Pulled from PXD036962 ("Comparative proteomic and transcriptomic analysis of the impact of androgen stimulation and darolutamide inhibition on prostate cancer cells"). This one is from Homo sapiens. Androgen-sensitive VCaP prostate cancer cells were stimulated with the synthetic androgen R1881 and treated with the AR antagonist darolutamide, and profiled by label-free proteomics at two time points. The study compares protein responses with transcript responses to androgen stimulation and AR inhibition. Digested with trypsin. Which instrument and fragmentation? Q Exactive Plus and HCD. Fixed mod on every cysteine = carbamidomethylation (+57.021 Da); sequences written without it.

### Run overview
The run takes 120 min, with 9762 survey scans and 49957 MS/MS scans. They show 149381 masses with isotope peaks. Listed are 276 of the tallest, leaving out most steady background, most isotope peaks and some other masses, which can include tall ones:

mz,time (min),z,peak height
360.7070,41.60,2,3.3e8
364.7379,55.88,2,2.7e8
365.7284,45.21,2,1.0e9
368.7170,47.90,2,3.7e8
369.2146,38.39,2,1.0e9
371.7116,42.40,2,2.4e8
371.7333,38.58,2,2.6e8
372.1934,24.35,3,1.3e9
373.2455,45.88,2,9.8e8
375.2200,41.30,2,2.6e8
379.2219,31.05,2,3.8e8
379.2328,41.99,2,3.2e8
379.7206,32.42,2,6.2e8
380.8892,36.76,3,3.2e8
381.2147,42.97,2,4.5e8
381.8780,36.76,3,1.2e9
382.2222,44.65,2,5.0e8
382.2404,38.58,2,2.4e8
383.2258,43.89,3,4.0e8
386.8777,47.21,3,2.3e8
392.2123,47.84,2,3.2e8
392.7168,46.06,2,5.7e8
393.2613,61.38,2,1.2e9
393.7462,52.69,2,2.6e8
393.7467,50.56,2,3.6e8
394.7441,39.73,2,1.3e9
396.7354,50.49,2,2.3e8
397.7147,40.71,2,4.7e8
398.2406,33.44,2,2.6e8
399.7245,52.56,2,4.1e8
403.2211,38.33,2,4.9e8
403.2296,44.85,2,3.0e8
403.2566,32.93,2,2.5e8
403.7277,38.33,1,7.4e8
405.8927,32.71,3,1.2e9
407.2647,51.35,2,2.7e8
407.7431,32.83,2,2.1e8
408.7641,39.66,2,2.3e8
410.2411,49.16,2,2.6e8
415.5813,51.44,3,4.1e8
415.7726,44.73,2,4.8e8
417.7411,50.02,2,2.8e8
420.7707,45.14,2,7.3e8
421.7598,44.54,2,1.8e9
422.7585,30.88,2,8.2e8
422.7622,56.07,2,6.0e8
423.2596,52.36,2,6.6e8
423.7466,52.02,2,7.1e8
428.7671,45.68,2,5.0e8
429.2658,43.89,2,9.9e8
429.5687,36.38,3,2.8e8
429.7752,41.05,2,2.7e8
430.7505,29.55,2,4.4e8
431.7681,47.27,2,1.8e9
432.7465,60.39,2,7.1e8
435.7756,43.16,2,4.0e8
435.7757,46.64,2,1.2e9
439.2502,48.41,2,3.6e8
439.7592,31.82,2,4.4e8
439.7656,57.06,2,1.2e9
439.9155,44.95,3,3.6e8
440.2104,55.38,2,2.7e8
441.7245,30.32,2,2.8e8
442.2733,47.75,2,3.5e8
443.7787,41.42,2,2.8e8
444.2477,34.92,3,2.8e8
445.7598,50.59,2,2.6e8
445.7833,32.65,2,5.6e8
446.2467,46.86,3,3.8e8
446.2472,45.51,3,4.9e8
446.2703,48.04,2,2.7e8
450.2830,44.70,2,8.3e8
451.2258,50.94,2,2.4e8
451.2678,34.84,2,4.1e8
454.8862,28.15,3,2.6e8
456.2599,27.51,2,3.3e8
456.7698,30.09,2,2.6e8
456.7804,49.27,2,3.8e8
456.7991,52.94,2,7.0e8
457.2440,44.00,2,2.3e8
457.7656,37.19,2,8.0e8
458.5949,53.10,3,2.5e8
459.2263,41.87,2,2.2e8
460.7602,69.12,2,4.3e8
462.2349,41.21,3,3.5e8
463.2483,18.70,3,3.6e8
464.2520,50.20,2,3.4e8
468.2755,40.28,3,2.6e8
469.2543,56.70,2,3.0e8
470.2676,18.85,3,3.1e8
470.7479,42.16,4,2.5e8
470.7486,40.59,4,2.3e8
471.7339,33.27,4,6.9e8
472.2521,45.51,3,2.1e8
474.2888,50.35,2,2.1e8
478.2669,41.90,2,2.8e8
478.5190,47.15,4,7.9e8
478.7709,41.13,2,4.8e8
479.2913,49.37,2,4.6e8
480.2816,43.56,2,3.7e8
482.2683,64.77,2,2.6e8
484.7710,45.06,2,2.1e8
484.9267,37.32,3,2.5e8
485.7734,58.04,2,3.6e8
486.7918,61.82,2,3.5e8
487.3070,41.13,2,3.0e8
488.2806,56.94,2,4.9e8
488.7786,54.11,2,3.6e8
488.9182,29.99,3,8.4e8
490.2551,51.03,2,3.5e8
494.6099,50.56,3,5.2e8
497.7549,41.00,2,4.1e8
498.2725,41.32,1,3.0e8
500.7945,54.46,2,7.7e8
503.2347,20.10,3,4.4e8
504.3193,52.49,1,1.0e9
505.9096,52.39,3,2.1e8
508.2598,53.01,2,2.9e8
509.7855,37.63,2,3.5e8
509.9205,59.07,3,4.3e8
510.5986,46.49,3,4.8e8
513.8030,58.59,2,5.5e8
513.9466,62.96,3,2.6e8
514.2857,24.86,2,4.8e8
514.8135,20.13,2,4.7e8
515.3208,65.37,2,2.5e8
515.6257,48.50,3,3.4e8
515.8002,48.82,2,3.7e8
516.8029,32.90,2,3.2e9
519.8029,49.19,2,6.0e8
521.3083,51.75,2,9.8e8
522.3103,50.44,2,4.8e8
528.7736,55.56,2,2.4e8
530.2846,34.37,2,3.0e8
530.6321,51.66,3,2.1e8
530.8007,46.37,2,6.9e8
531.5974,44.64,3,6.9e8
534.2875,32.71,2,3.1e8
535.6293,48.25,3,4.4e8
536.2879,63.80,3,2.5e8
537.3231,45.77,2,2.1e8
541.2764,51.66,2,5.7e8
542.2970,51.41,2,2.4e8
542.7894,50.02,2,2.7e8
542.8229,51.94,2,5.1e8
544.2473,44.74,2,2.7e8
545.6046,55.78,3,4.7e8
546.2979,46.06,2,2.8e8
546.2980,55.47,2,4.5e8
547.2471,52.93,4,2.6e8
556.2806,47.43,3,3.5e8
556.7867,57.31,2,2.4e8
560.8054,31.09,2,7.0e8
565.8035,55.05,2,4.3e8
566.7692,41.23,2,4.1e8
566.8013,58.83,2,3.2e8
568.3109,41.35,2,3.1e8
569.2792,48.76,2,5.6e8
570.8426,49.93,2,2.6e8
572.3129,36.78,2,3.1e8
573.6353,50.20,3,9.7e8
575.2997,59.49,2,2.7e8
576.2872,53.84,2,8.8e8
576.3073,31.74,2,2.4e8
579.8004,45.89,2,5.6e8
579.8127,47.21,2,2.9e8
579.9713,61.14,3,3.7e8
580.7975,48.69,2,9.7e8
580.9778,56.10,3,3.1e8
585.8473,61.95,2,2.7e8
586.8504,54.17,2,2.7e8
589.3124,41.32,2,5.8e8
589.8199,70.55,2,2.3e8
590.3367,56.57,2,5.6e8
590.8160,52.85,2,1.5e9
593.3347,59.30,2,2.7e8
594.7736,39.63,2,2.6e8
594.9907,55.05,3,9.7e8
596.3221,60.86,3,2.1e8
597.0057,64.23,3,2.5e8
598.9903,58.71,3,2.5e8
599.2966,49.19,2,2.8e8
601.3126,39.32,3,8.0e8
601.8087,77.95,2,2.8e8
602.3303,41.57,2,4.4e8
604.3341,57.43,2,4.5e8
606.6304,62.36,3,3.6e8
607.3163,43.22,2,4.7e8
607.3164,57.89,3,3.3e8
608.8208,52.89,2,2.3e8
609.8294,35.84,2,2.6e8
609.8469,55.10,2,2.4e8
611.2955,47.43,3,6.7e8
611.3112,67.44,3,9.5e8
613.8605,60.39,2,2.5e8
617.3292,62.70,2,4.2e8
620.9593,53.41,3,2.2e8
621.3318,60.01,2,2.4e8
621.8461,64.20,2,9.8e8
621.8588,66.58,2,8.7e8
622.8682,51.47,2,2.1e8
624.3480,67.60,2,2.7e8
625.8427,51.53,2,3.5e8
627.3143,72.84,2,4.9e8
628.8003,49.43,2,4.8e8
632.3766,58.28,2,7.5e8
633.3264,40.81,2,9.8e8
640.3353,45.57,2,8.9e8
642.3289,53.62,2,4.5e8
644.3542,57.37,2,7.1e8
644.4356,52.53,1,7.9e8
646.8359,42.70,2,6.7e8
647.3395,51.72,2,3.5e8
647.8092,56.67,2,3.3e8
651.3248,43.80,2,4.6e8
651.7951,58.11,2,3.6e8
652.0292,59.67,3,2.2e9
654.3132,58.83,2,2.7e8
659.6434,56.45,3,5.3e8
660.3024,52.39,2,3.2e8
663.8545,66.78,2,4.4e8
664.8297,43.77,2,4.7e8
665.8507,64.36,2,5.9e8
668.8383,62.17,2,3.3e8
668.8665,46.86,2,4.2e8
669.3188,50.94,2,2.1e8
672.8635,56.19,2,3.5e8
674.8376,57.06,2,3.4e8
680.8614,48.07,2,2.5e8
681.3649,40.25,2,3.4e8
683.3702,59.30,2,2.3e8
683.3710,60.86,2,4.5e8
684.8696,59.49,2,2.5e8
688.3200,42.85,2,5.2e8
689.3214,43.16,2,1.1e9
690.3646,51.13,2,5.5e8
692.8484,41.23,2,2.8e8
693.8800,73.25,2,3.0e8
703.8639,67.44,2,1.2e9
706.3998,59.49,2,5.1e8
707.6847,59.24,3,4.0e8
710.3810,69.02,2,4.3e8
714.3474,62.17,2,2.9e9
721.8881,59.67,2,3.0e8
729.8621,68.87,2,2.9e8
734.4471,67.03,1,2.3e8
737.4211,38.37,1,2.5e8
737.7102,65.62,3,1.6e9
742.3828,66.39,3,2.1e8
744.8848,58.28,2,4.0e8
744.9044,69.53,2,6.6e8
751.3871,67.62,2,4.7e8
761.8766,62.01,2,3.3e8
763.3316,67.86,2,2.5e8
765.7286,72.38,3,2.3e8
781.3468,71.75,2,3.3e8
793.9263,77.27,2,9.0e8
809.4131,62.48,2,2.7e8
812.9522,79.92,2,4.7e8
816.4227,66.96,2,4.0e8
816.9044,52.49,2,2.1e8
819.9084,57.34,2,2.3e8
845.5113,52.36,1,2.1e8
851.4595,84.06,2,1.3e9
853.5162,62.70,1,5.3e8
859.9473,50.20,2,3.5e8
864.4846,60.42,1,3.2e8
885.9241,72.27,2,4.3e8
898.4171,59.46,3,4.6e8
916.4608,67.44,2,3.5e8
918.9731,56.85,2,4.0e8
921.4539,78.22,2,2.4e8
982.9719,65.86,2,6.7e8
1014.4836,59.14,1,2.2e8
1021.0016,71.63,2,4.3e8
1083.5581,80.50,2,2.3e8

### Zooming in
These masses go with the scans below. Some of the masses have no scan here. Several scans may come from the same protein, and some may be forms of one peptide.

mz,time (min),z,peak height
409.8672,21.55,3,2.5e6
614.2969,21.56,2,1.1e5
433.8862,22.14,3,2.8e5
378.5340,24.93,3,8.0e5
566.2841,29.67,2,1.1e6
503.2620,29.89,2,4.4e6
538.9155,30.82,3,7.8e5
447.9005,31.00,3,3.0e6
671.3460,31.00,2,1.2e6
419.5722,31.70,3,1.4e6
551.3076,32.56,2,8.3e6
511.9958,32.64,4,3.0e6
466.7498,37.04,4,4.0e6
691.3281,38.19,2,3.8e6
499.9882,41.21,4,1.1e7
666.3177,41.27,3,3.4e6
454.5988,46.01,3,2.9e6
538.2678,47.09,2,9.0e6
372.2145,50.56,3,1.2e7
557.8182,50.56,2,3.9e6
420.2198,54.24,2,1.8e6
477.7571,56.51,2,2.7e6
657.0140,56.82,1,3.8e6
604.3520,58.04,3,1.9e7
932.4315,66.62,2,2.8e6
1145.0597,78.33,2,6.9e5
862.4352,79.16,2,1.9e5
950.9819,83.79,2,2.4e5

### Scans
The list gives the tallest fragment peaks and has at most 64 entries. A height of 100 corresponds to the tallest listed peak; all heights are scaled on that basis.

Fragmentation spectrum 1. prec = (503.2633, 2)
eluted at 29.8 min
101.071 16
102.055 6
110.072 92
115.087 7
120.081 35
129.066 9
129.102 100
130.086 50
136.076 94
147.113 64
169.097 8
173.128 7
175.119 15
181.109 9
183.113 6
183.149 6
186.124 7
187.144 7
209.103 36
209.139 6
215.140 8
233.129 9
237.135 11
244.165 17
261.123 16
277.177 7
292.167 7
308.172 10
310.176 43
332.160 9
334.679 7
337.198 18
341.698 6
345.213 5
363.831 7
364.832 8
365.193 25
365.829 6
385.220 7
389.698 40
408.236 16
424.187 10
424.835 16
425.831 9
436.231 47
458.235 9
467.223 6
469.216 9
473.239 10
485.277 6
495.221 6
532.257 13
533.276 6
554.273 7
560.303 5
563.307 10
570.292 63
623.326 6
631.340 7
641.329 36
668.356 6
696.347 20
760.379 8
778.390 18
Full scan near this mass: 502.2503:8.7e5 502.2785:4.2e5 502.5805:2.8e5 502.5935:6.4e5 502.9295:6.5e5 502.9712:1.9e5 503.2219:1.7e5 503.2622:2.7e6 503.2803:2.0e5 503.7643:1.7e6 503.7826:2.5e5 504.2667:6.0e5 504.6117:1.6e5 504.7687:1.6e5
Marked peaks:
147.113 → y1 +K
310.176 → y2 +Y
473.239 → y3 +Y
570.292 → y4 +P
641.329 → y5 +A
778.390 → y6 +H
389.698 → y6^2
129.066 → b2 +GA
365.193 → b4 +VH
436.231 → b5 +A
696.347 → b7 +PY
129.102 → y1-H2O
130.086 → y1-NH3
292.167 → y2-H2O
101.071 → a2
337.198 → a4
408.236 → a5
668.356 → a7
169.097 → int(AP)
181.109 → int(HA-CO)
209.103 → int(HA)
209.139 → int(VH-CO)
233.129 → int(PY-CO)
237.135 → int(VH)
261.123 → int(PY)
308.172 → int(AVH)
332.160 → int(APY)
424.187 → int(PYY)
495.221 → int(APYY)
110.072 → imm(H)
136.076 → imm(Y)
Top hit: GAVHAPYYK - almost certain
Source protein: TRPM8 channel-associated factor 1 (TCAF1, Q9Y4C2)

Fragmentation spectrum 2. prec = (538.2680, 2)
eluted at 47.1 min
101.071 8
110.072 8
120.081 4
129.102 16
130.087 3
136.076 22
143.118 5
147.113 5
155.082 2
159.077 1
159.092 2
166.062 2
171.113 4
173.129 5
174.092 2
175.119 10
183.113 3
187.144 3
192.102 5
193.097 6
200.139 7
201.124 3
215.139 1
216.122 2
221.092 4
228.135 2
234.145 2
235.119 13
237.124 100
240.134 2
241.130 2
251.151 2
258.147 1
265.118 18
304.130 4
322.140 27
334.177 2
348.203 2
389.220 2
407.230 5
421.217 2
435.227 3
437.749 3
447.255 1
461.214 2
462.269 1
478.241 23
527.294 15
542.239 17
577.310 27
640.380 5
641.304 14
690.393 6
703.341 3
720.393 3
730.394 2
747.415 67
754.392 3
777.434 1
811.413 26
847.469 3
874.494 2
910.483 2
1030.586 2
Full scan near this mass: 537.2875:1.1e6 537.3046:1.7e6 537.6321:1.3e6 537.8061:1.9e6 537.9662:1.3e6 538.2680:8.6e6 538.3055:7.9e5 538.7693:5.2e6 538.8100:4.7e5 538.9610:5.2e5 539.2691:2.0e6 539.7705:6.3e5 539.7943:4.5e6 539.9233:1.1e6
Marked peaks:
175.119 → y1 +R
542.239 → y4 +GYM(ox)
641.304 → y5 +V
754.392 → y6 +L
811.413 → y7 +G
265.118 → b2 +TY
322.140 → b3 +G
435.227 → b4 +L
421.217 → y3-CH4SO
478.241 → y4-CH4SO
577.310 → y5-CH4SO
690.393 → y6-CH4SO
747.415 → y7-CH4SO
910.483 → y8-CH4SO
304.130 → b3-H2O
237.124 → a2
407.230 → a4
143.118 → int(GL-CO)
171.113 → int(GL)
193.097 → int(YG-CO)
221.092 → int(YG)
334.177 → int(YGL)
136.076 → imm(Y)
Top hit: TYGLVGYM(ox)R - almost certain
Source protein: NEDD8-activating enzyme E1 regulatory subunit (NAE1, Q13564)

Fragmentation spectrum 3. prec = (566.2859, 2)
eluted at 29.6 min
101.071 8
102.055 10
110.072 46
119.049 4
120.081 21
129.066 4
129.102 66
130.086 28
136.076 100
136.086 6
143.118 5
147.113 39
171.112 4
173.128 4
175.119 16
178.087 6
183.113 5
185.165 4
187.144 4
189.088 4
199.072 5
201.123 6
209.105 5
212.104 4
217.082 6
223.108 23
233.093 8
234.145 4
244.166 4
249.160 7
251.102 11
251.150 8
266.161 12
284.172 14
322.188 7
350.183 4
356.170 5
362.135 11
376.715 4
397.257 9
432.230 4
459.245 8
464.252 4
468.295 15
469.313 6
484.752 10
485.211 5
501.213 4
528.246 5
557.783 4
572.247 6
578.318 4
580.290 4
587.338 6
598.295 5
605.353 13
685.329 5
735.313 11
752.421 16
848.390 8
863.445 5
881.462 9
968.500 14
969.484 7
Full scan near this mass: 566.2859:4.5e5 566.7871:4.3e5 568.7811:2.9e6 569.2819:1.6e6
Marked peaks:
147.113 → y1 +K
284.172 → y2 +H
397.257 → y3 +L
468.295 → y4 +A
605.353 → y5 +H
752.421 → y6 +F
376.715 → y6^2
881.462 → y7 +E
968.500 → y8 +S
484.752 → y8^2
251.102 → b2 +YS
735.313 → b6
848.390 → b7 +L
129.102 → y1-H2O
130.086 → y1-NH3
266.161 → y2-H2O
863.445 → y7-H2O
432.230 → y7-H2O^2
233.093 → b2-H2O
362.135 → b3-H2O
223.108 → a2
189.088 → int(SE-CO)
199.072 → int(SE-H2O)
209.105 → int(HA)
217.082 → int(SE)
251.150 → int(LH)
322.188 → int(HAL)
356.170 → int(FHA)
459.245 → int(HALH)
501.213 → int(SEFH)
102.055 → imm(E)
110.072 → imm(H)
120.081 → imm(F)
136.076 → imm(Y)
Top hit: YSEFHALHK - almost certain
Source protein: Sorting nexin-22 (SNX22, Q96L94) (or a close relative)

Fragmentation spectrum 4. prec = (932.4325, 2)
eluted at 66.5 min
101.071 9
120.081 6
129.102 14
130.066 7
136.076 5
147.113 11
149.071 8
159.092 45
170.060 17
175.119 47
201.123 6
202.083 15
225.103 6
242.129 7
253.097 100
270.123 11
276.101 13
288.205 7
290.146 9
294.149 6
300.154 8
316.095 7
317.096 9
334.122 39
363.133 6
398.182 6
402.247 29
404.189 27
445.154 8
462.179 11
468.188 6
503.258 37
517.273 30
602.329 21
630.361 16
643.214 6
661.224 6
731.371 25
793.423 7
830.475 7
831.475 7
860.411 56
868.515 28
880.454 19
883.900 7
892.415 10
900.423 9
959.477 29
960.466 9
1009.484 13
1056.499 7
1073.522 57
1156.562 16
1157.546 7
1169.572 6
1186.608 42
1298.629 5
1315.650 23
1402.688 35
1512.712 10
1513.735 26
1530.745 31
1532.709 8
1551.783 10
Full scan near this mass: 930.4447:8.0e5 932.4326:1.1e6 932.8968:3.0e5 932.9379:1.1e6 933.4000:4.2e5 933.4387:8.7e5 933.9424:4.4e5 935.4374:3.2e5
Marked peaks:
175.119 → y1 +R
290.146 → y2 +D
404.189 → y3 +N
503.258 → y4 +V
602.329 → y5 +V
731.371 → y6 +E
860.411 → y7 +E
959.477 → y8 +V
1073.522 → y9 +N
1186.608 → y10 +L
1315.650 → y11 +E
1402.688 → y12 +S
1530.745 → y13 +Q
334.122 → b2 +WM(ox)
462.179 → b3 +Q
1056.499 → y9-NH3
1169.572 → y10-NH3
1298.629 → y11-NH3
270.123 → b2-CH4SO
398.182 → b3-CH4SO
445.154 → b3-NH3
661.224 → b5-NH3
276.101 → int(M(ox)Q)
363.133 → int(M(ox)QS)
101.071 → imm(Q)
159.092 → imm(W)
Top hit: WM(ox)QSELNVEEVVNDR - almost certain
Source protein: Protein MIX23 (MIX23, Q4VC31)

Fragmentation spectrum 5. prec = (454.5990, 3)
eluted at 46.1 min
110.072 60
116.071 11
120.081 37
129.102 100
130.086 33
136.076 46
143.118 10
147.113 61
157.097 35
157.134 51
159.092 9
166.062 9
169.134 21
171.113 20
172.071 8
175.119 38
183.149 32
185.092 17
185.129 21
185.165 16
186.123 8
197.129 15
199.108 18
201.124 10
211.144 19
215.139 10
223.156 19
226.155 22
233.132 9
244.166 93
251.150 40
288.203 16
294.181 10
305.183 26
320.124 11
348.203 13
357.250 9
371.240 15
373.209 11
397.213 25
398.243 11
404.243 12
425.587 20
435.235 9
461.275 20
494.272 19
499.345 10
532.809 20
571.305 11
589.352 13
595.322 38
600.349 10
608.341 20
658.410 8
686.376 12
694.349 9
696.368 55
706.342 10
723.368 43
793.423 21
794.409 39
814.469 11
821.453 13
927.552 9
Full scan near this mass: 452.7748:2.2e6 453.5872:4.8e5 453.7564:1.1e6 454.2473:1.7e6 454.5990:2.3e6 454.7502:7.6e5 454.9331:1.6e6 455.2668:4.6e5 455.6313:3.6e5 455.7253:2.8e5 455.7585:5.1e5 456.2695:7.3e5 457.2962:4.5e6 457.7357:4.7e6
Marked peaks:
147.113 → y1 +K
244.166 → y2 +P
357.250 → y3 +L
686.376 → y6 +DDV
814.469 → y7 +K
927.552 → y8 +I
532.809 → y9^2 +H
589.352 → y10^2 +L
425.587 → y11^3 +P
185.092 → b2 +SP
435.235 → b4 +LH
608.341 → b11^2
129.102 → y1-H2O
130.086 → y1-NH3
226.155 → y2-H2O
658.410 → b6-H2O
494.272 → b9-H2O^2
157.097 → a2
348.203 → int(PLH)
110.072 → imm(H)
Top hit: SPLHIKDDVLPK - almost certain
Source protein: Telomere-associated protein RIF1 (RIF1, Q5UIP0)
Looks chimeric with: LADFGVSAK (2+, m/z 454.25): b2 185.129, y3 305.183, y5 461.275, y7 723.368, y8 794.409

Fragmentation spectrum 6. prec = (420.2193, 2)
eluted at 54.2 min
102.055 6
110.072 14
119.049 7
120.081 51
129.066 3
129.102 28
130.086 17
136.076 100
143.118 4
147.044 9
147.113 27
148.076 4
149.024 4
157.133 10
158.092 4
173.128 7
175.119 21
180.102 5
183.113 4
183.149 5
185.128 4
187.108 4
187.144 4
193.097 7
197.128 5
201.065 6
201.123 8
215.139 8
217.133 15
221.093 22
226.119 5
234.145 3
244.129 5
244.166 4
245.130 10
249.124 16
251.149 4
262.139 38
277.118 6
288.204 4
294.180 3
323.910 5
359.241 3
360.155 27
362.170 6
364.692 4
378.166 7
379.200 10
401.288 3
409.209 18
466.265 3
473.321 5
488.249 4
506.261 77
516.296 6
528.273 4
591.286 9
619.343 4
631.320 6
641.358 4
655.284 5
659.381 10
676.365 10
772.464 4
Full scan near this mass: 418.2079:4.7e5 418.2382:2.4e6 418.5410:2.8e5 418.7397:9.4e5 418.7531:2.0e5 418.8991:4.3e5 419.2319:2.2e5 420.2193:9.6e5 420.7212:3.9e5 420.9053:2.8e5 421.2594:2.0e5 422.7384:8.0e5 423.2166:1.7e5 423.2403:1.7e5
Marked peaks:
147.113 → y1 +K
262.139 → y2 +D
409.209 → y3 +F
506.261 → y4 +P
619.343 → y5 +I
676.365 → y6 +G
221.093 → b2 +YG
129.102 → y1-H2O
130.086 → y1-NH3
244.129 → y2-H2O
488.249 → y4-H2O
193.097 → a2
217.133 → int(PF-CO)
245.130 → int(PF)
360.155 → int(PFD)
120.081 → imm(F)
136.076 → imm(Y)
Top hit: YGIPFDK - almost certain
Source protein: Lysine-specific demethylase 4A (KDM4A, O75164) (or a close relative)

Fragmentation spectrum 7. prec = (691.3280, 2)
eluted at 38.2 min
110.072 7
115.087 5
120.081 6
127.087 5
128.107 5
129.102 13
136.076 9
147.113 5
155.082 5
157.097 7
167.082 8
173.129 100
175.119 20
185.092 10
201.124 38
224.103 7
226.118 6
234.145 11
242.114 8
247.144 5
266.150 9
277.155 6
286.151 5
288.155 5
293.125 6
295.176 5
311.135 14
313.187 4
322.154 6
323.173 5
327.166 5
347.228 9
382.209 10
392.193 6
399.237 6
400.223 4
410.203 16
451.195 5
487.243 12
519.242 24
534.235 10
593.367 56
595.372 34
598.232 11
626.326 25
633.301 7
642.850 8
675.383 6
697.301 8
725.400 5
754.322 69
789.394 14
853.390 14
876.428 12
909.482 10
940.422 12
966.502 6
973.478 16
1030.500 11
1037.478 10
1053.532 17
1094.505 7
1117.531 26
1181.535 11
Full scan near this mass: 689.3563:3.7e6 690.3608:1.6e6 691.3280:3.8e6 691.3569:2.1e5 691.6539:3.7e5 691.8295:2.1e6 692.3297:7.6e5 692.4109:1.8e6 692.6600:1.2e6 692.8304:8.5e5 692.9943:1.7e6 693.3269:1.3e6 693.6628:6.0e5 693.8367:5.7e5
Marked peaks:
175.119 → y1 +R
322.154 → y2 +M(ox)
451.195 → y3 +E
598.232 → y4 +M(ox)
697.301 → y5 +V
754.322 → y6 +G
853.390 → y7 +V
940.422 → y8 +S
1037.478 → y9 +P
519.242 → y9^2
1094.505 → y10 +G
1181.535 → y11 +S
201.124 → b2 +SI
288.155 → b3 +S
534.235 → y4-CH4SO
633.301 → y5-CH4SO
789.394 → y7-CH4SO
876.428 → y8-CH4SO
973.478 → y9-CH4SO
487.243 → y9-CH4SO^2
1030.500 → y10-CH4SO
1117.531 → y11-CH4SO
327.166 → b4-H2O
173.129 → a2
127.087 → int(GP-CO)
129.102 → int(VG-CO)
155.082 → int(GP)
157.097 → int(VG)
167.082 → int(PS-H2O)
185.092 → int(PS)
224.103 → int(SGP-H2O)
242.114 → int(SGP)
Top hit: SISGPSVGVM(ox)EM(ox)R - almost certain
Source protein: Nucleoporin NUP35 (NUP35, Q8NFH5)

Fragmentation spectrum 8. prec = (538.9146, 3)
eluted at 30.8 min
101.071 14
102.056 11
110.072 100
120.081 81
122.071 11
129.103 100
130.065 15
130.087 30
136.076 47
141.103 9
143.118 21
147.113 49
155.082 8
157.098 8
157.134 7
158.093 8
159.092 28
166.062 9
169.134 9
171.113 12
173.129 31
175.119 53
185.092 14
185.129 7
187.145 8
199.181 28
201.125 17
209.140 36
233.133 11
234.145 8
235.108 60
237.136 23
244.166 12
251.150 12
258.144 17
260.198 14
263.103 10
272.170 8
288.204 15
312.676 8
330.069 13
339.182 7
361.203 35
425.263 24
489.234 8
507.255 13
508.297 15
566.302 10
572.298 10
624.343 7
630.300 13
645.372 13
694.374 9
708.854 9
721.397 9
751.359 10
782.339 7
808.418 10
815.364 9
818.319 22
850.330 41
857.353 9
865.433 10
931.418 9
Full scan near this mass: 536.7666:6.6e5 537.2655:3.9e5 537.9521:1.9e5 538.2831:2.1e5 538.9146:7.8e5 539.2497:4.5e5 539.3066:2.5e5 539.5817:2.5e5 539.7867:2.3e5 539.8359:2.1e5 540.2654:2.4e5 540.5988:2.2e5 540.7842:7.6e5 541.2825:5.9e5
Marked peaks:
175.119 → y1 +R
288.204 → y2 +I
425.263 → y3 +H
572.298 → y4 +M(ox)
237.136 → b2 +HV
857.353 → b8
158.093 → y1-NH3
508.297 → y4-CH4SO
808.418 → y6-CH4SO
209.140 → a2
110.072 → imm(H)
159.092 → imm(W)
Top hit: HVM(ox)SNTGNWM(ox)HIR - almost certain
Source protein: Nucleoporin NUP35 (NUP35, Q8NFH5)

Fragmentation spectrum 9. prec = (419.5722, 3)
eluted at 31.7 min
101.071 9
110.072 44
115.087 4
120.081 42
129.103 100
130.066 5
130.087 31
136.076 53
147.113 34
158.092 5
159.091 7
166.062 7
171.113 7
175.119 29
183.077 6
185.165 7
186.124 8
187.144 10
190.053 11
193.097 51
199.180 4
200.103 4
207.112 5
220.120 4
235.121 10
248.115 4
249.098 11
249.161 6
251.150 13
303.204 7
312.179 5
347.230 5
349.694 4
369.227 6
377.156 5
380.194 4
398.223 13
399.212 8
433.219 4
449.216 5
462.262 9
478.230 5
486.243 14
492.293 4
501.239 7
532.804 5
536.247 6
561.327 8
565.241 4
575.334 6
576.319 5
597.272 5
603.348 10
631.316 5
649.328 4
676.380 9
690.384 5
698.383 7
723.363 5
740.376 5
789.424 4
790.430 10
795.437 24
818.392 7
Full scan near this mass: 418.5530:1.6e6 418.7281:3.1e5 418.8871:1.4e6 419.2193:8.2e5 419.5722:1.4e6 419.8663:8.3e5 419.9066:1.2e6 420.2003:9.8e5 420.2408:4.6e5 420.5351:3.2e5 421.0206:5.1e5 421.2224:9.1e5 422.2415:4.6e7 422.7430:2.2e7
Marked peaks:
147.113 → y1 +K
347.230 → y3 +SI
462.262 → y4 +D
561.327 → y5 +V
698.383 → y6 +H
349.694 → y6^2
795.437 → b7
398.223 → b7^2
129.103 → y1-H2O
130.087 → y1-NH3
193.097 → a2
449.216 → int(PHVD)
536.247 → int(PHVDS)
649.328 → int(PHVDSI)
110.072 → imm(H)
136.076 → imm(Y)
Top hit: GYIKPHVDSIK - almost certain
Source protein: Alpha-ketoglutarate-dependent dioxygenase alkB homolog 7, mitochondrial (ALKBH7, Q9BT30)

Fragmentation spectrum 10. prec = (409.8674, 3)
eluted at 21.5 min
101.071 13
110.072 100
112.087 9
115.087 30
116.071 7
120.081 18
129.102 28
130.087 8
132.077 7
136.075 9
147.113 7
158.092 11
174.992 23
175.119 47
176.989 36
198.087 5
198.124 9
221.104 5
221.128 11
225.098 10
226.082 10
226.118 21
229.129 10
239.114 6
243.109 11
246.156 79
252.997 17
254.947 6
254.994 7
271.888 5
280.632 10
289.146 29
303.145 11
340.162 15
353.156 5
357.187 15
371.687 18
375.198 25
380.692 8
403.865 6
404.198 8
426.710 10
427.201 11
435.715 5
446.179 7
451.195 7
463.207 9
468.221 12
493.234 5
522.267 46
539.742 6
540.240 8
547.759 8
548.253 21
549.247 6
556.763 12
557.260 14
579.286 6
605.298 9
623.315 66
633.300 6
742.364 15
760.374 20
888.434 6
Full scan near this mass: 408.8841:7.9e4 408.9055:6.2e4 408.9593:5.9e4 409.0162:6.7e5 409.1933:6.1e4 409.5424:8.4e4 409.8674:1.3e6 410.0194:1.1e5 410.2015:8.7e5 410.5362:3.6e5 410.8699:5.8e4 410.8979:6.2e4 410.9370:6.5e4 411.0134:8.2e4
Marked peaks:
175.119 → y1 +R
246.156 → y2 +A
375.198 → y3 +E
522.267 → y4 +F
623.315 → y5 +T
760.374 → y6 +H
380.692 → y6^2
888.434 → y7 +Q
226.118 → b2 +PQ
340.162 → b3 +N
468.221 → b4 +Q
303.145 → b5^2 +H
427.201 → b7^2 +TF
158.092 → y1-NH3
229.129 → y2-NH3
357.187 → y3-H2O
605.298 → y5-H2O
742.364 → y6-H2O
371.687 → y6-H2O^2
435.715 → y7-H2O^2
556.763 → y9-H2O^2
557.260 → y9-NH3^2
451.195 → b4-NH3
198.124 → a2
403.865 → p-H2O^3
221.104 → int(HT-H2O)
239.114 → int(HT)
243.109 → int(QN)
101.071 → imm(Q)
110.072 → imm(H)
112.087 → imm(R-NH3)
120.081 → imm(F)
404.198 → p-H2O^3 isotope
Top hit: PQNQHTFEAR - almost certain
Source protein: Nucleobindin-1 (NUCB1, Q02818)

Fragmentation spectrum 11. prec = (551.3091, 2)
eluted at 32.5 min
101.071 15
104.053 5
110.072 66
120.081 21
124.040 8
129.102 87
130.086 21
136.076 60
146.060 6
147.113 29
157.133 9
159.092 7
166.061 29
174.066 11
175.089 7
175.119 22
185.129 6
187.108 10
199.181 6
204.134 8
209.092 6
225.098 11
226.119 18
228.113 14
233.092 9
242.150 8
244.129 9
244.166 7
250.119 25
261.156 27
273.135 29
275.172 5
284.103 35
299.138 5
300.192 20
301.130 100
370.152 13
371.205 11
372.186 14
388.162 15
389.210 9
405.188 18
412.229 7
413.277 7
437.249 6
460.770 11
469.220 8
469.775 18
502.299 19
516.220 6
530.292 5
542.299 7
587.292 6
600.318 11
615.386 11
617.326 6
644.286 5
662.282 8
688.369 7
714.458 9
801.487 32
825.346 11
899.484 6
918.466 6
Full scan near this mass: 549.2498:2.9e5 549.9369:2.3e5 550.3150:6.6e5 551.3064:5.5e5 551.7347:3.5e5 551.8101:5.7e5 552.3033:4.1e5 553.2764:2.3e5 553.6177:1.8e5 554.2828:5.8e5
Marked peaks:
147.113 → y1 +K
261.156 → y2 +N
389.210 → y3 +Q
502.299 → y4 +L
615.386 → y5 +I
714.458 → y6 +V
801.487 → y7 +S
469.775 → y8^2 +H
301.130 → b2 +YH
388.162 → b3 +S
600.318 → b5 +VI
129.102 → y1-H2O
130.086 → y1-NH3
244.129 → y2-NH3
371.205 → y3-H2O
372.186 → y3-NH3
460.770 → y8-H2O^2
370.152 → b3-H2O
469.220 → b4-H2O
412.229 → b7-H2O^2
273.135 → a2
542.299 → p-H2O^2
187.108 → int(SV)
225.098 → int(HS)
242.150 → int(LQ)
300.192 → int(SVI)
413.277 → int(SVIL)
437.249 → int(HSVI)
101.071 → imm(Q)
110.072 → imm(H)
136.076 → imm(Y)
Top hit: YHSVILQNK - almost certain
Source protein: Protein arginine N-methyltransferase 2 (PRMT2, P55345)

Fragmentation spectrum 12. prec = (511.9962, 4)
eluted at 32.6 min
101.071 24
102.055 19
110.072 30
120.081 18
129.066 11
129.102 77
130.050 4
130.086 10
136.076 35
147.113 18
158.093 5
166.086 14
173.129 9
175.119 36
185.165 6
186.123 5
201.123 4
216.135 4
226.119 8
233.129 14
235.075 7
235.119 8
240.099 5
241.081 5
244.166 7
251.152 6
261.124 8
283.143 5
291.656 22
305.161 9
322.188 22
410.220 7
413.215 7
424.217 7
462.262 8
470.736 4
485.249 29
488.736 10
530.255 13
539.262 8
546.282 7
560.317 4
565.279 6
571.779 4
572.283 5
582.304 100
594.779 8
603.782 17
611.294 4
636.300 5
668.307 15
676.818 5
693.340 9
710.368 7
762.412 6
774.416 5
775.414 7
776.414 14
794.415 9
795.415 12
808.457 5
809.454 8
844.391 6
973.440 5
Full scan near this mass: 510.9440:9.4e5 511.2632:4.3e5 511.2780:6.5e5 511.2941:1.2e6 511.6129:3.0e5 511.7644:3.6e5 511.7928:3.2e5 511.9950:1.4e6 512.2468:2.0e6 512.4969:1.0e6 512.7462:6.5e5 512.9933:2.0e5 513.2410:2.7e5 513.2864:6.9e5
Marked peaks:
175.119 → y1 +R
322.188 → y2 +F
485.249 → y3 +Y
582.304 → y4 +P
291.656 → y4^2
235.075 → b2 +M(ox)S
710.368 → b6
424.217 → b7^2 +H
283.143 → b7^3
488.736 → b8^2 +E
539.262 → b9^2 +T
603.782 → b10^2 +E
668.307 → b11^2 +E
158.093 → y1-NH3
305.161 → y2-NH3
565.279 → y4-NH3
693.340 → b6-NH3
530.255 → b9-H2O^2
594.779 → b10-H2O^2
216.135 → int(SK)
226.119 → int(QP)
233.129 → int(PY-CO)
235.119 → int(PH)
251.152 → int(HL)
261.124 → int(PY)
101.071 → imm(Q)
102.055 → imm(E)
110.072 → imm(H)
120.081 → imm(F)
136.076 → imm(Y)
Top hit: M(ox)SKPHLHETEEQPYFR - almost certain
Source protein: Zinc finger protein 652 (ZNF652, Q9Y2D9)

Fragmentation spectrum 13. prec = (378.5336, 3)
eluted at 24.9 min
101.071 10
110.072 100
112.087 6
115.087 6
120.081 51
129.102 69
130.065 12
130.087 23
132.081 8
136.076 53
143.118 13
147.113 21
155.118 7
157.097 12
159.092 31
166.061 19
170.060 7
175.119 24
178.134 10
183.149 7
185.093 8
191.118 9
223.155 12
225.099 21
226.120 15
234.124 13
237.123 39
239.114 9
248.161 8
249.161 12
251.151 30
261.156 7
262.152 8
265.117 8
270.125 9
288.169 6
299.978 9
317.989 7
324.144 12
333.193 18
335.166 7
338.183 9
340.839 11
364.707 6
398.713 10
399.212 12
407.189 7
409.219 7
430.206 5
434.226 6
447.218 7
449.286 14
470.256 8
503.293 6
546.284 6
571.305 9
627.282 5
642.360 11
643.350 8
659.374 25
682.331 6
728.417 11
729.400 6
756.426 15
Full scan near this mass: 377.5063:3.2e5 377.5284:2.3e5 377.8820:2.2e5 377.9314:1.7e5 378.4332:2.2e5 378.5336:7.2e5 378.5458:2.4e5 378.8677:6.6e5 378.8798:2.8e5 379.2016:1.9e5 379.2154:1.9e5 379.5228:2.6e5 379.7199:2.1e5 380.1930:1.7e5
Marked peaks:
147.113 → y1 +K
333.193 → y2 +W
470.256 → y3 +H
571.305 → y4 +T
398.713 → y6^2 +PQ
340.839 → y8^3 +HS
251.151 → b2 +LH
338.183 → b3 +S
129.102 → y1-H2O
130.087 → y1-NH3
682.331 → y5-NH3
223.155 → a2
101.071 → imm(Q)
110.072 → imm(H)
159.092 → imm(W)
Top hit: LHSPQTHWK - almost certain
Source protein: tRNA endonuclease ANKZF1 (ANKZF1, Q9H8Y5)

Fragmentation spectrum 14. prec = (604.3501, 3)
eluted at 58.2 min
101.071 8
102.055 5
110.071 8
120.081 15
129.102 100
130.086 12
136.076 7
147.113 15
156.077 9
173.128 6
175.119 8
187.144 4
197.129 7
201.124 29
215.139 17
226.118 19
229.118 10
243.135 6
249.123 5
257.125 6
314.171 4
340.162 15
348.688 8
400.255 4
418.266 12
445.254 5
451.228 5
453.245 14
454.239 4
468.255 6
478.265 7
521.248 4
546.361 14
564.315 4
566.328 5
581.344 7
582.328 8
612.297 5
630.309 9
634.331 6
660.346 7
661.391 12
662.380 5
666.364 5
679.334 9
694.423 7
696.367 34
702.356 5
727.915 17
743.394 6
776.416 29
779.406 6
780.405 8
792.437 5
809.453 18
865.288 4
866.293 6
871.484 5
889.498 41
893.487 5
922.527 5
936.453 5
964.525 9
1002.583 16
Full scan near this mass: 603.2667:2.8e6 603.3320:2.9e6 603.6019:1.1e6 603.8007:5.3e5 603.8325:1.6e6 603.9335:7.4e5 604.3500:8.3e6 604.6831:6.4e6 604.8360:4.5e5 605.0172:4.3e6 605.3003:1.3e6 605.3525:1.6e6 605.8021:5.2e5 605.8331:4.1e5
Marked peaks:
147.113 → y1 +K
418.266 → y4 +GTI
546.361 → y5 +K
661.391 → y6 +D
776.416 → y7 +D
889.498 → y8 +I
445.254 → y8^2
1002.583 → y9 +L
727.915 → y13^2
229.118 → b2 +DL
582.328 → b5 +KPQ
696.367 → b6 +N
348.688 → b6^2
809.453 → b7 +L
129.102 → y1-H2O
130.086 → y1-NH3
400.255 → y4-H2O
871.484 → y8-H2O
564.315 → b5-H2O
201.124 → a2
187.144 → int(TI-CO)
197.129 → int(TI-H2O)
215.139 → int(TI)
226.118 → int(PQ)
340.162 → int(PQN)
453.245 → int(PQNL)
468.255 → int(KPQN)
566.328 → int(PQNLL)
101.071 → imm(Q)
Top hit: DLKPQNLLIDDKGTIK - almost certain
Source protein: Cyclin-dependent kinase 1 (CDK1, P06493)

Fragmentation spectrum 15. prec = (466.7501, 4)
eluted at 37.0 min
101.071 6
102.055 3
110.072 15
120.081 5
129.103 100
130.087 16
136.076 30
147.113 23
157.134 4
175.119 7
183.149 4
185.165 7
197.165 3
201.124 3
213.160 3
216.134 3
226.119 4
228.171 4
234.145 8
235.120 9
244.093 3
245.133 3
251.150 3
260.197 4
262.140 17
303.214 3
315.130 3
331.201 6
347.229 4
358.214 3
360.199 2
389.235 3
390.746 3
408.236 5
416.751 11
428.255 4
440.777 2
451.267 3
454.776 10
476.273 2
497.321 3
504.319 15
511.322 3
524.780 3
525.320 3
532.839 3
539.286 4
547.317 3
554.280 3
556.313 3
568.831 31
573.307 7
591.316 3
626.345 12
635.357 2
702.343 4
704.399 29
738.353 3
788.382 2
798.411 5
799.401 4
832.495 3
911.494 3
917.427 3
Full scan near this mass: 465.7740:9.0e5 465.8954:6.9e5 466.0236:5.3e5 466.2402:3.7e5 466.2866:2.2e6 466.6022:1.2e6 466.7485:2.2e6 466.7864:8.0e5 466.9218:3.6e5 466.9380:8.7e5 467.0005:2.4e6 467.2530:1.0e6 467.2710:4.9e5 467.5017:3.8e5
Marked peaks:
147.113 → y1 +K
234.145 → y2 +S
347.229 → y3 +L
476.273 → y4 +E
798.411 → y7 +HNA
911.494 → y8 +L
524.780 → y9^2 +H
573.307 → y10^2 +P
428.255 → b4
556.313 → b5 +Q
129.103 → y1-H2O
130.087 → y1-NH3
216.134 → y2-H2O
539.286 → b5-NH3
702.343 → b6-NH3
799.401 → b7-NH3
315.130 → int(ADQ)
101.071 → imm(Q)
102.055 → imm(E)
110.072 → imm(H)
136.076 → imm(Y)
Top hit: KLADQYPHLHNAELSK - almost certain
Source protein: Transcription factor SOX-9 (SOX9, P48436) (or a close relative)

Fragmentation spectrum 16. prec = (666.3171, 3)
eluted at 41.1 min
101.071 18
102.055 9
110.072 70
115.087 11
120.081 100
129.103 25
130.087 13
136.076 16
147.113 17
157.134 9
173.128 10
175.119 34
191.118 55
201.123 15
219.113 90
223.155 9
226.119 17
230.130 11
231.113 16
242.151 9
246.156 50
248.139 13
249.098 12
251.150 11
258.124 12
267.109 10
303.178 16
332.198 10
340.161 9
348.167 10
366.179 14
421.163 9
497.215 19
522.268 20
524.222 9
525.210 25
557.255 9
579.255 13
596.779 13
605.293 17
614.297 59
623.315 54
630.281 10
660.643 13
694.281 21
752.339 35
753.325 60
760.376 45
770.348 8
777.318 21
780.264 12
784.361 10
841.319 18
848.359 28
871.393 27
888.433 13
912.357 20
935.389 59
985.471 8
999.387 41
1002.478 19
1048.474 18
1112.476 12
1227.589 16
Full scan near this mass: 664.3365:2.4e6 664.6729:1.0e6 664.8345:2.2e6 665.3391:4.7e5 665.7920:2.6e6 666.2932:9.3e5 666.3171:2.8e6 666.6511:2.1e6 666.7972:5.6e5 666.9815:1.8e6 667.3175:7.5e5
Compared with scan 10, the neutral mass is about 769.35 Da heavier. The peaks in common include scan 10's y1, y2, y4, y5, y6 and y7.
Marked peaks:
175.119 → y1 +R
246.156 → y2 +A
522.268 → y4 +FE
623.315 → y5 +T
760.376 → y6 +H
888.433 → y7 +Q
1002.478 → y8 +N
1227.589 → y10 +PQ
614.297 → y10^2
770.348 → b6
557.255 → y9-NH3^2
258.124 → b2-H2O
524.222 → b4-H2O
525.210 → b4-NH3
752.339 → b6-H2O
753.325 → b6-NH3
101.071 → a1
248.139 → a2
660.643 → p-NH3^3
223.155 → int(HL-CO)
226.119 → int(PQ)
249.098 → int(EH-H2O)
251.150 → int(HL)
267.109 → int(EH)
340.161 → int(PQN)
366.179 → int(HLD)
102.055 → imm(E)
110.072 → imm(H)
120.081 → imm(F)
Top hit: QFEHLDPQNQHTFEAR - almost certain
Source protein: Nucleobindin-1 (NUCB1, Q02818)

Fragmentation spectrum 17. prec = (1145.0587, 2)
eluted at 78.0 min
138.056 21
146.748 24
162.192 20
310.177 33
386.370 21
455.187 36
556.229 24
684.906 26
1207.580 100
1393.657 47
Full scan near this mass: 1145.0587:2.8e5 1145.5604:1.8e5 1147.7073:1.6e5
Marked peaks:
310.177 → y2 +YK
1207.580 → y10
1393.657 → y11 +W
455.187 → int(PNNE)
Top hit: ALGTPNNEVWPEVESLQDYK - about even
Source protein: Cyclin-dependent kinase 1 (CDK1, P06493), if the peptide is right

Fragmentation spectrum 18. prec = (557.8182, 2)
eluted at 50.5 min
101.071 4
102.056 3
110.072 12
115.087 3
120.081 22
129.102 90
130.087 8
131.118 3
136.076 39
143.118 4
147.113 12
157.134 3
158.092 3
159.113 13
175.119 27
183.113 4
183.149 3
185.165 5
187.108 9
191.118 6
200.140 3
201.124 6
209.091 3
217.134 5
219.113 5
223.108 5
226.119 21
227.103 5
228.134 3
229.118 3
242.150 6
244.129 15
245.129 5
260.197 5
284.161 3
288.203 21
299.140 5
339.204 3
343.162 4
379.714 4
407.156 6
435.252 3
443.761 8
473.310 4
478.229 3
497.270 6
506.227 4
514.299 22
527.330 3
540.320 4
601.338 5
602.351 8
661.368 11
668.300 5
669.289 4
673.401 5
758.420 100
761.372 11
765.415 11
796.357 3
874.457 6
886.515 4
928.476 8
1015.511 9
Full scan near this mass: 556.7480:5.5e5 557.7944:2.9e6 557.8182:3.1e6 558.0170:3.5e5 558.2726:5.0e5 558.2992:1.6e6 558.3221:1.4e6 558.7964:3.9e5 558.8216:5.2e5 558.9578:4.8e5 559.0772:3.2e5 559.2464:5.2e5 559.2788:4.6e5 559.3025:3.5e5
Marked peaks:
175.119 → y1 +R
288.203 → y2 +L
514.299 → y4 +PE
661.368 → y5 +F
758.420 → y6 +P
379.714 → y6^2
886.515 → y7 +K
443.761 → y7^2
229.118 → b2 +LD
601.338 → b5 +KPF
158.092 → y1-NH3
497.270 → y4-NH3
435.252 → y7-NH3^2
339.204 → b3-H2O
201.124 → a2
102.056 → imm(E)
120.081 → imm(F)
Top hit: LDKPFPELR - almost certain
Source protein: NEDD8-activating enzyme E1 regulatory subunit (NAE1, Q13564)

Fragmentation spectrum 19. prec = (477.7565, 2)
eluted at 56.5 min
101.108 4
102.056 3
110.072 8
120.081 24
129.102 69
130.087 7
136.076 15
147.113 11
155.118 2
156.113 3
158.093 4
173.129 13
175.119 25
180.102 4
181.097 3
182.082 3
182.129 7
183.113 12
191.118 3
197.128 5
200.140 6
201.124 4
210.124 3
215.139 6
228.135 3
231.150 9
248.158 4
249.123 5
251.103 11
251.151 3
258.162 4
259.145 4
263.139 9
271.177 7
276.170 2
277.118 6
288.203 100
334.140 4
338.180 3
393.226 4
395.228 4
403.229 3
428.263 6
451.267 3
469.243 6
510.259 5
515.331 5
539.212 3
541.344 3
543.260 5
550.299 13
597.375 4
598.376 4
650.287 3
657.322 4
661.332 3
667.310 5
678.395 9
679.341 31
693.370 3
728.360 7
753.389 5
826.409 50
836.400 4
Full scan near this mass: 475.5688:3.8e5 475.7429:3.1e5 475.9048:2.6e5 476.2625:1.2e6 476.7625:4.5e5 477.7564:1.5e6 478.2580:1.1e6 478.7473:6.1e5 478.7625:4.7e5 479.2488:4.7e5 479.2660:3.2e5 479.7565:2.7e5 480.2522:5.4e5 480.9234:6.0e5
Marked peaks:
175.119 → y1 +R
288.203 → y2 +L
403.229 → y3 +D
550.299 → y4 +F
679.341 → y5 +E
826.409 → y6 +F
276.170 → b2 +KF
667.310 → b5 +EFD
158.093 → y1-NH3
271.177 → y2-NH3
661.332 → y5-H2O
258.162 → b2-H2O
259.145 → b2-NH3
650.287 → b5-NH3
101.108 → a1
469.243 → p-NH3^2
249.123 → int(FE-CO)
277.118 → int(FE)
539.212 → int(FEFD)
102.056 → imm(E)
120.081 → imm(F)
Top hit: KFEFDLR - almost certain
Source protein: GRB10-interacting GYF protein 1 (GIGYF1, O75420)
Looks chimeric with: QVAFDFTK (2+, m/z 478.25): y1 147.113, b2 228.135, y3 395.228, y4 510.259, y5 657.322, y6 728.360

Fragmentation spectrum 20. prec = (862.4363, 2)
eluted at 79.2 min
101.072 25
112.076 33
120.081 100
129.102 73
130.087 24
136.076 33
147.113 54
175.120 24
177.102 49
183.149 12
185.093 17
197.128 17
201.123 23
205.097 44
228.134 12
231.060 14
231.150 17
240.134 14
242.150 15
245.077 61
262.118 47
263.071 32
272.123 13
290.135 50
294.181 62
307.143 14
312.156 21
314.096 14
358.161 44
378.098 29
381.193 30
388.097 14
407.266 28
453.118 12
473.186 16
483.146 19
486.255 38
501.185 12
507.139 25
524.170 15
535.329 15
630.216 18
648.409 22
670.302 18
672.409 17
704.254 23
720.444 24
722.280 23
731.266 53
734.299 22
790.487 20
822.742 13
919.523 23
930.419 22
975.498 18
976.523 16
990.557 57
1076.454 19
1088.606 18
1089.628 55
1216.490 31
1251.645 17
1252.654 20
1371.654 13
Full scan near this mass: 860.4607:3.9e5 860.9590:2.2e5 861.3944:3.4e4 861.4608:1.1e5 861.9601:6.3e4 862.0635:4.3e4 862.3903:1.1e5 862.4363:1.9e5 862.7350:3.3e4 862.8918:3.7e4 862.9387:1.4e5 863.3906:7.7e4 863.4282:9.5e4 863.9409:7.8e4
Marked peaks:
147.113 → y1 +K
294.181 → y2 +F
407.266 → y3 +I
535.329 → y4 +Q
648.409 → y5 +L
790.487 → y7 +AA
919.523 → y8 +E
990.557 → y9 +A
1089.628 → y10 +V
263.071 → b2 +M(ox)D
378.098 → b3 +D
507.139 → b4 +E
734.299 → b6 +KV
1076.454 → b10
129.102 → y1-H2O
130.087 → y1-NH3
314.096 → b3-CH4SO
670.302 → b6-CH4SO
272.123 → int(AEA)
101.072 → imm(Q)
120.081 → imm(F)
Top hit: M(ox)DDEKVAEAALQIFK - almost certain
Source protein: Sister chromatid cohesion protein PDS5 homolog B (PDS5B, Q9NTI5)

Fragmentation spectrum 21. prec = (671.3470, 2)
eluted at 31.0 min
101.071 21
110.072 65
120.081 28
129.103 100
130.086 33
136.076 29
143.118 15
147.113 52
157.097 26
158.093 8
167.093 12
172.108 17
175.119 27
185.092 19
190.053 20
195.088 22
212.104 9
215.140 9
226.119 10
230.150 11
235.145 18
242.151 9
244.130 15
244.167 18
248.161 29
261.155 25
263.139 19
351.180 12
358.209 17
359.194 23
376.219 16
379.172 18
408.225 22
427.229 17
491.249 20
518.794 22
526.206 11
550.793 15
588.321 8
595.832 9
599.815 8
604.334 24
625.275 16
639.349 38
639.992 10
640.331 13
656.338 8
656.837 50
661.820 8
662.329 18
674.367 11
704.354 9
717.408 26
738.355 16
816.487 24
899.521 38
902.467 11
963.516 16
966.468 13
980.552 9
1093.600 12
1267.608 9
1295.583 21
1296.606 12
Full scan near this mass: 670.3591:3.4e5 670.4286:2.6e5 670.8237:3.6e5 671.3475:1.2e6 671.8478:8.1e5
Marked peaks:
147.113 → y1 +K
248.161 → y2 +T
376.219 → y3 +Q
491.249 → y4 +D
604.334 → y5 +L
717.408 → y6 +I
816.487 → y7 +V
963.516 → y8 +M(ox)
550.793 → y9^2 +H
185.092 → b2 +SP
379.172 → b4 +GH
526.206 → b5 +M(ox)
625.275 → b6 +V
738.355 → b7 +I
966.468 → b9 +LD
129.103 → y1-H2O
130.086 → y1-NH3
230.150 → y2-H2O
358.209 → y3-H2O
359.194 → y3-NH3
899.521 → y8-CH4SO
518.794 → y9-CH4SO^2
1093.600 → y10-CH4SO
902.467 → b9-CH4SO
157.097 → a2
351.180 → a4
639.349 → p-CH4SO^2
662.329 → p-H2O^2
101.071 → imm(Q)
110.072 → imm(H)
Top hit: SPGHM(ox)VILDQTK - almost certain
Source protein: SAFB-like transcription modulator (SLTM, Q9NWH9)

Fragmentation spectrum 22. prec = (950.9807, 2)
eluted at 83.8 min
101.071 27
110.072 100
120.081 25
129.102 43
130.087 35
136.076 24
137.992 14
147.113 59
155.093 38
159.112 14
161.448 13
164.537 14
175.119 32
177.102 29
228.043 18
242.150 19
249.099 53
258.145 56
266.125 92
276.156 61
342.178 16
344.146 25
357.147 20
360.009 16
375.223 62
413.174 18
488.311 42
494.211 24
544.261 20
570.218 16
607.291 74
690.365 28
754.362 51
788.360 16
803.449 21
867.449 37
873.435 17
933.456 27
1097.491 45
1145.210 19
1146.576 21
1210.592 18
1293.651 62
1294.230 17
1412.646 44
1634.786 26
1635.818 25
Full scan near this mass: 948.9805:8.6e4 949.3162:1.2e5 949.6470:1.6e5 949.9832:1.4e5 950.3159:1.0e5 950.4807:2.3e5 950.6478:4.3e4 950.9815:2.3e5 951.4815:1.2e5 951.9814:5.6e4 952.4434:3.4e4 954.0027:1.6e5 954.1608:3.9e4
Marked peaks:
147.113 → y1 +K
276.156 → y2 +E
375.223 → y3 +V
488.311 → y4 +I
690.365 → y6 +SD
803.449 → y7 +I
1146.576 → y10 +IDD
1293.651 → y11 +F
266.125 → b2 +HQ
494.211 → b4 +NN
607.291 → b5 +I
754.362 → b6 +F
867.449 → b7 +I
1097.491 → b9 +DD
1210.592 → b10 +I
1412.646 → b12 +SD
129.102 → y1-H2O
130.087 → y1-NH3
258.145 → y2-H2O
873.435 → y15-NH3^2
249.099 → b2-NH3
342.178 → int(NNI)
344.146 → int(IDD)
101.071 → imm(Q)
110.072 → imm(H)
120.081 → imm(F)
Top hit: HQNNIFIDDISDIVEK as its M+1 isotope - almost certain
Source protein: Rho guanine nucleotide exchange factor 26 (ARHGEF26, Q96DR7)

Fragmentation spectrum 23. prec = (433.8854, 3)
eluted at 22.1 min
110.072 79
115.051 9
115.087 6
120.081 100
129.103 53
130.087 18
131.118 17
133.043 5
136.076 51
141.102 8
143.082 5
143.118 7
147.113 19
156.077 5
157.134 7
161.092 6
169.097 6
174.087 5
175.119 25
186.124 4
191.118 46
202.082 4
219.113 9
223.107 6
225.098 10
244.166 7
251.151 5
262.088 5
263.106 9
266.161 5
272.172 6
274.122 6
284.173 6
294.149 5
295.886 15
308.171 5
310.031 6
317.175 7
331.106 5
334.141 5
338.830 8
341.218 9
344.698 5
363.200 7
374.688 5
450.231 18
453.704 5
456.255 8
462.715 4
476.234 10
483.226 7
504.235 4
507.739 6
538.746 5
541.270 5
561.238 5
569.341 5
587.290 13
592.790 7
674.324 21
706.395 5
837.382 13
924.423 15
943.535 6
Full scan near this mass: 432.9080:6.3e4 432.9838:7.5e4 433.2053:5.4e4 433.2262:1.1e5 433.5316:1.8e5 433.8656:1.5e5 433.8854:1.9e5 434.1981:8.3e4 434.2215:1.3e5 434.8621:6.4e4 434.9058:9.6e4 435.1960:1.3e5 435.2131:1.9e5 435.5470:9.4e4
Marked peaks:
147.113 → y1 +K
284.173 → y2 +H
456.255 → y4 +TA
569.341 → y5 +L
706.395 → y6 +H
541.270 → y10^2
219.113 → b2 +AF
129.103 → y1-H2O
130.087 → y1-NH3
266.161 → y2-H2O
344.698 → y6-H2O^2
191.118 → a2
110.072 → imm(H)
120.081 → imm(F)
Top hit: AFNSSSHLTAHK - more likely than not
Source protein: Zinc finger protein 737 (ZNF737, O75373), if the peptide is right

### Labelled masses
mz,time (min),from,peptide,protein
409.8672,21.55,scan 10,PQNQHTFEAR,NUCB1
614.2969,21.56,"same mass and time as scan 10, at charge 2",PQNQHTFEAR,NUCB1
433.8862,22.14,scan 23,AFNSSSHLTAHK (uncertain),"ZNF737, if the peptide is right"
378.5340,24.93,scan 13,LHSPQTHWK,ANKZF1
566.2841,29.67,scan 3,YSEFHALHK,SNX22 (or a close relative)
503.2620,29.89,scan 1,GAVHAPYYK,TCAF1
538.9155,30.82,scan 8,HVM(ox)SNTGNWM(ox)HIR,NUP35
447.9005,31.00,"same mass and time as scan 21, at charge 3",SPGHM(ox)VILDQTK,SLTM
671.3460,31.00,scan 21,SPGHM(ox)VILDQTK,SLTM
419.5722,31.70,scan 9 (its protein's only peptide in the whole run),GYIKPHVDSIK,ALKBH7 (rests on one peptide)
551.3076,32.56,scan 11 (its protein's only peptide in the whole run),YHSVILQNK,PRMT2 (rests on one peptide)
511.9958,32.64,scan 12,M(ox)SKPHLHETEEQPYFR,ZNF652
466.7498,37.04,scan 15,KLADQYPHLHNAELSK,SOX9 (or a close relative)
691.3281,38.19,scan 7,SISGPSVGVM(ox)EM(ox)R,NUP35
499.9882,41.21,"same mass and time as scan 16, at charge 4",QFEHLDPQNQHTFEAR,NUCB1
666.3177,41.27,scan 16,QFEHLDPQNQHTFEAR,NUCB1
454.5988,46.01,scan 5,SPLHIKDDVLPK,RIF1
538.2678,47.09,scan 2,TYGLVGYM(ox)R,NAE1
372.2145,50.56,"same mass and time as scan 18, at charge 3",LDKPFPELR,NAE1
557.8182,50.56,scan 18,LDKPFPELR,NAE1
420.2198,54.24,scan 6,YGIPFDK,KDM4A (or a close relative)
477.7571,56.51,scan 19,KFEFDLR,GIGYF1
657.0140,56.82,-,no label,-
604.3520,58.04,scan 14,DLKPQNLLIDDKGTIK,CDK1
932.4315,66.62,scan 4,WM(ox)QSELNVEEVVNDR,MIX23
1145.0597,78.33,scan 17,ALGTPNNEVWPEVESLQDYK (uncertain),"CDK1, if the peptide is right"
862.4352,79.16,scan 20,M(ox)DDEKVAEAALQIFK,PDS5B
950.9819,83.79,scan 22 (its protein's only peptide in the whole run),HQNNIFIDDISDIVEK as its M+1 isotope,ARHGEF26 (rests on one peptide)

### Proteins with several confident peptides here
- Scans 2 and 18: 2 peptides of NEDD8-activating enzyme E1 regulatory subunit (NAE1, Q13564). These scans cover residues 155-163 and 185-193 of its 534 residues.
- Scans 7 and 8: 2 peptides of Nucleoporin NUP35 (NUP35, Q8NFH5). These scans cover residues 53-65 and 202-214 of its 326 residues.
- Scans 10 and 16: 2 peptides of Nucleobindin-1 (NUCB1, Q02818). These scans cover residues 137-152 of its 461 residues.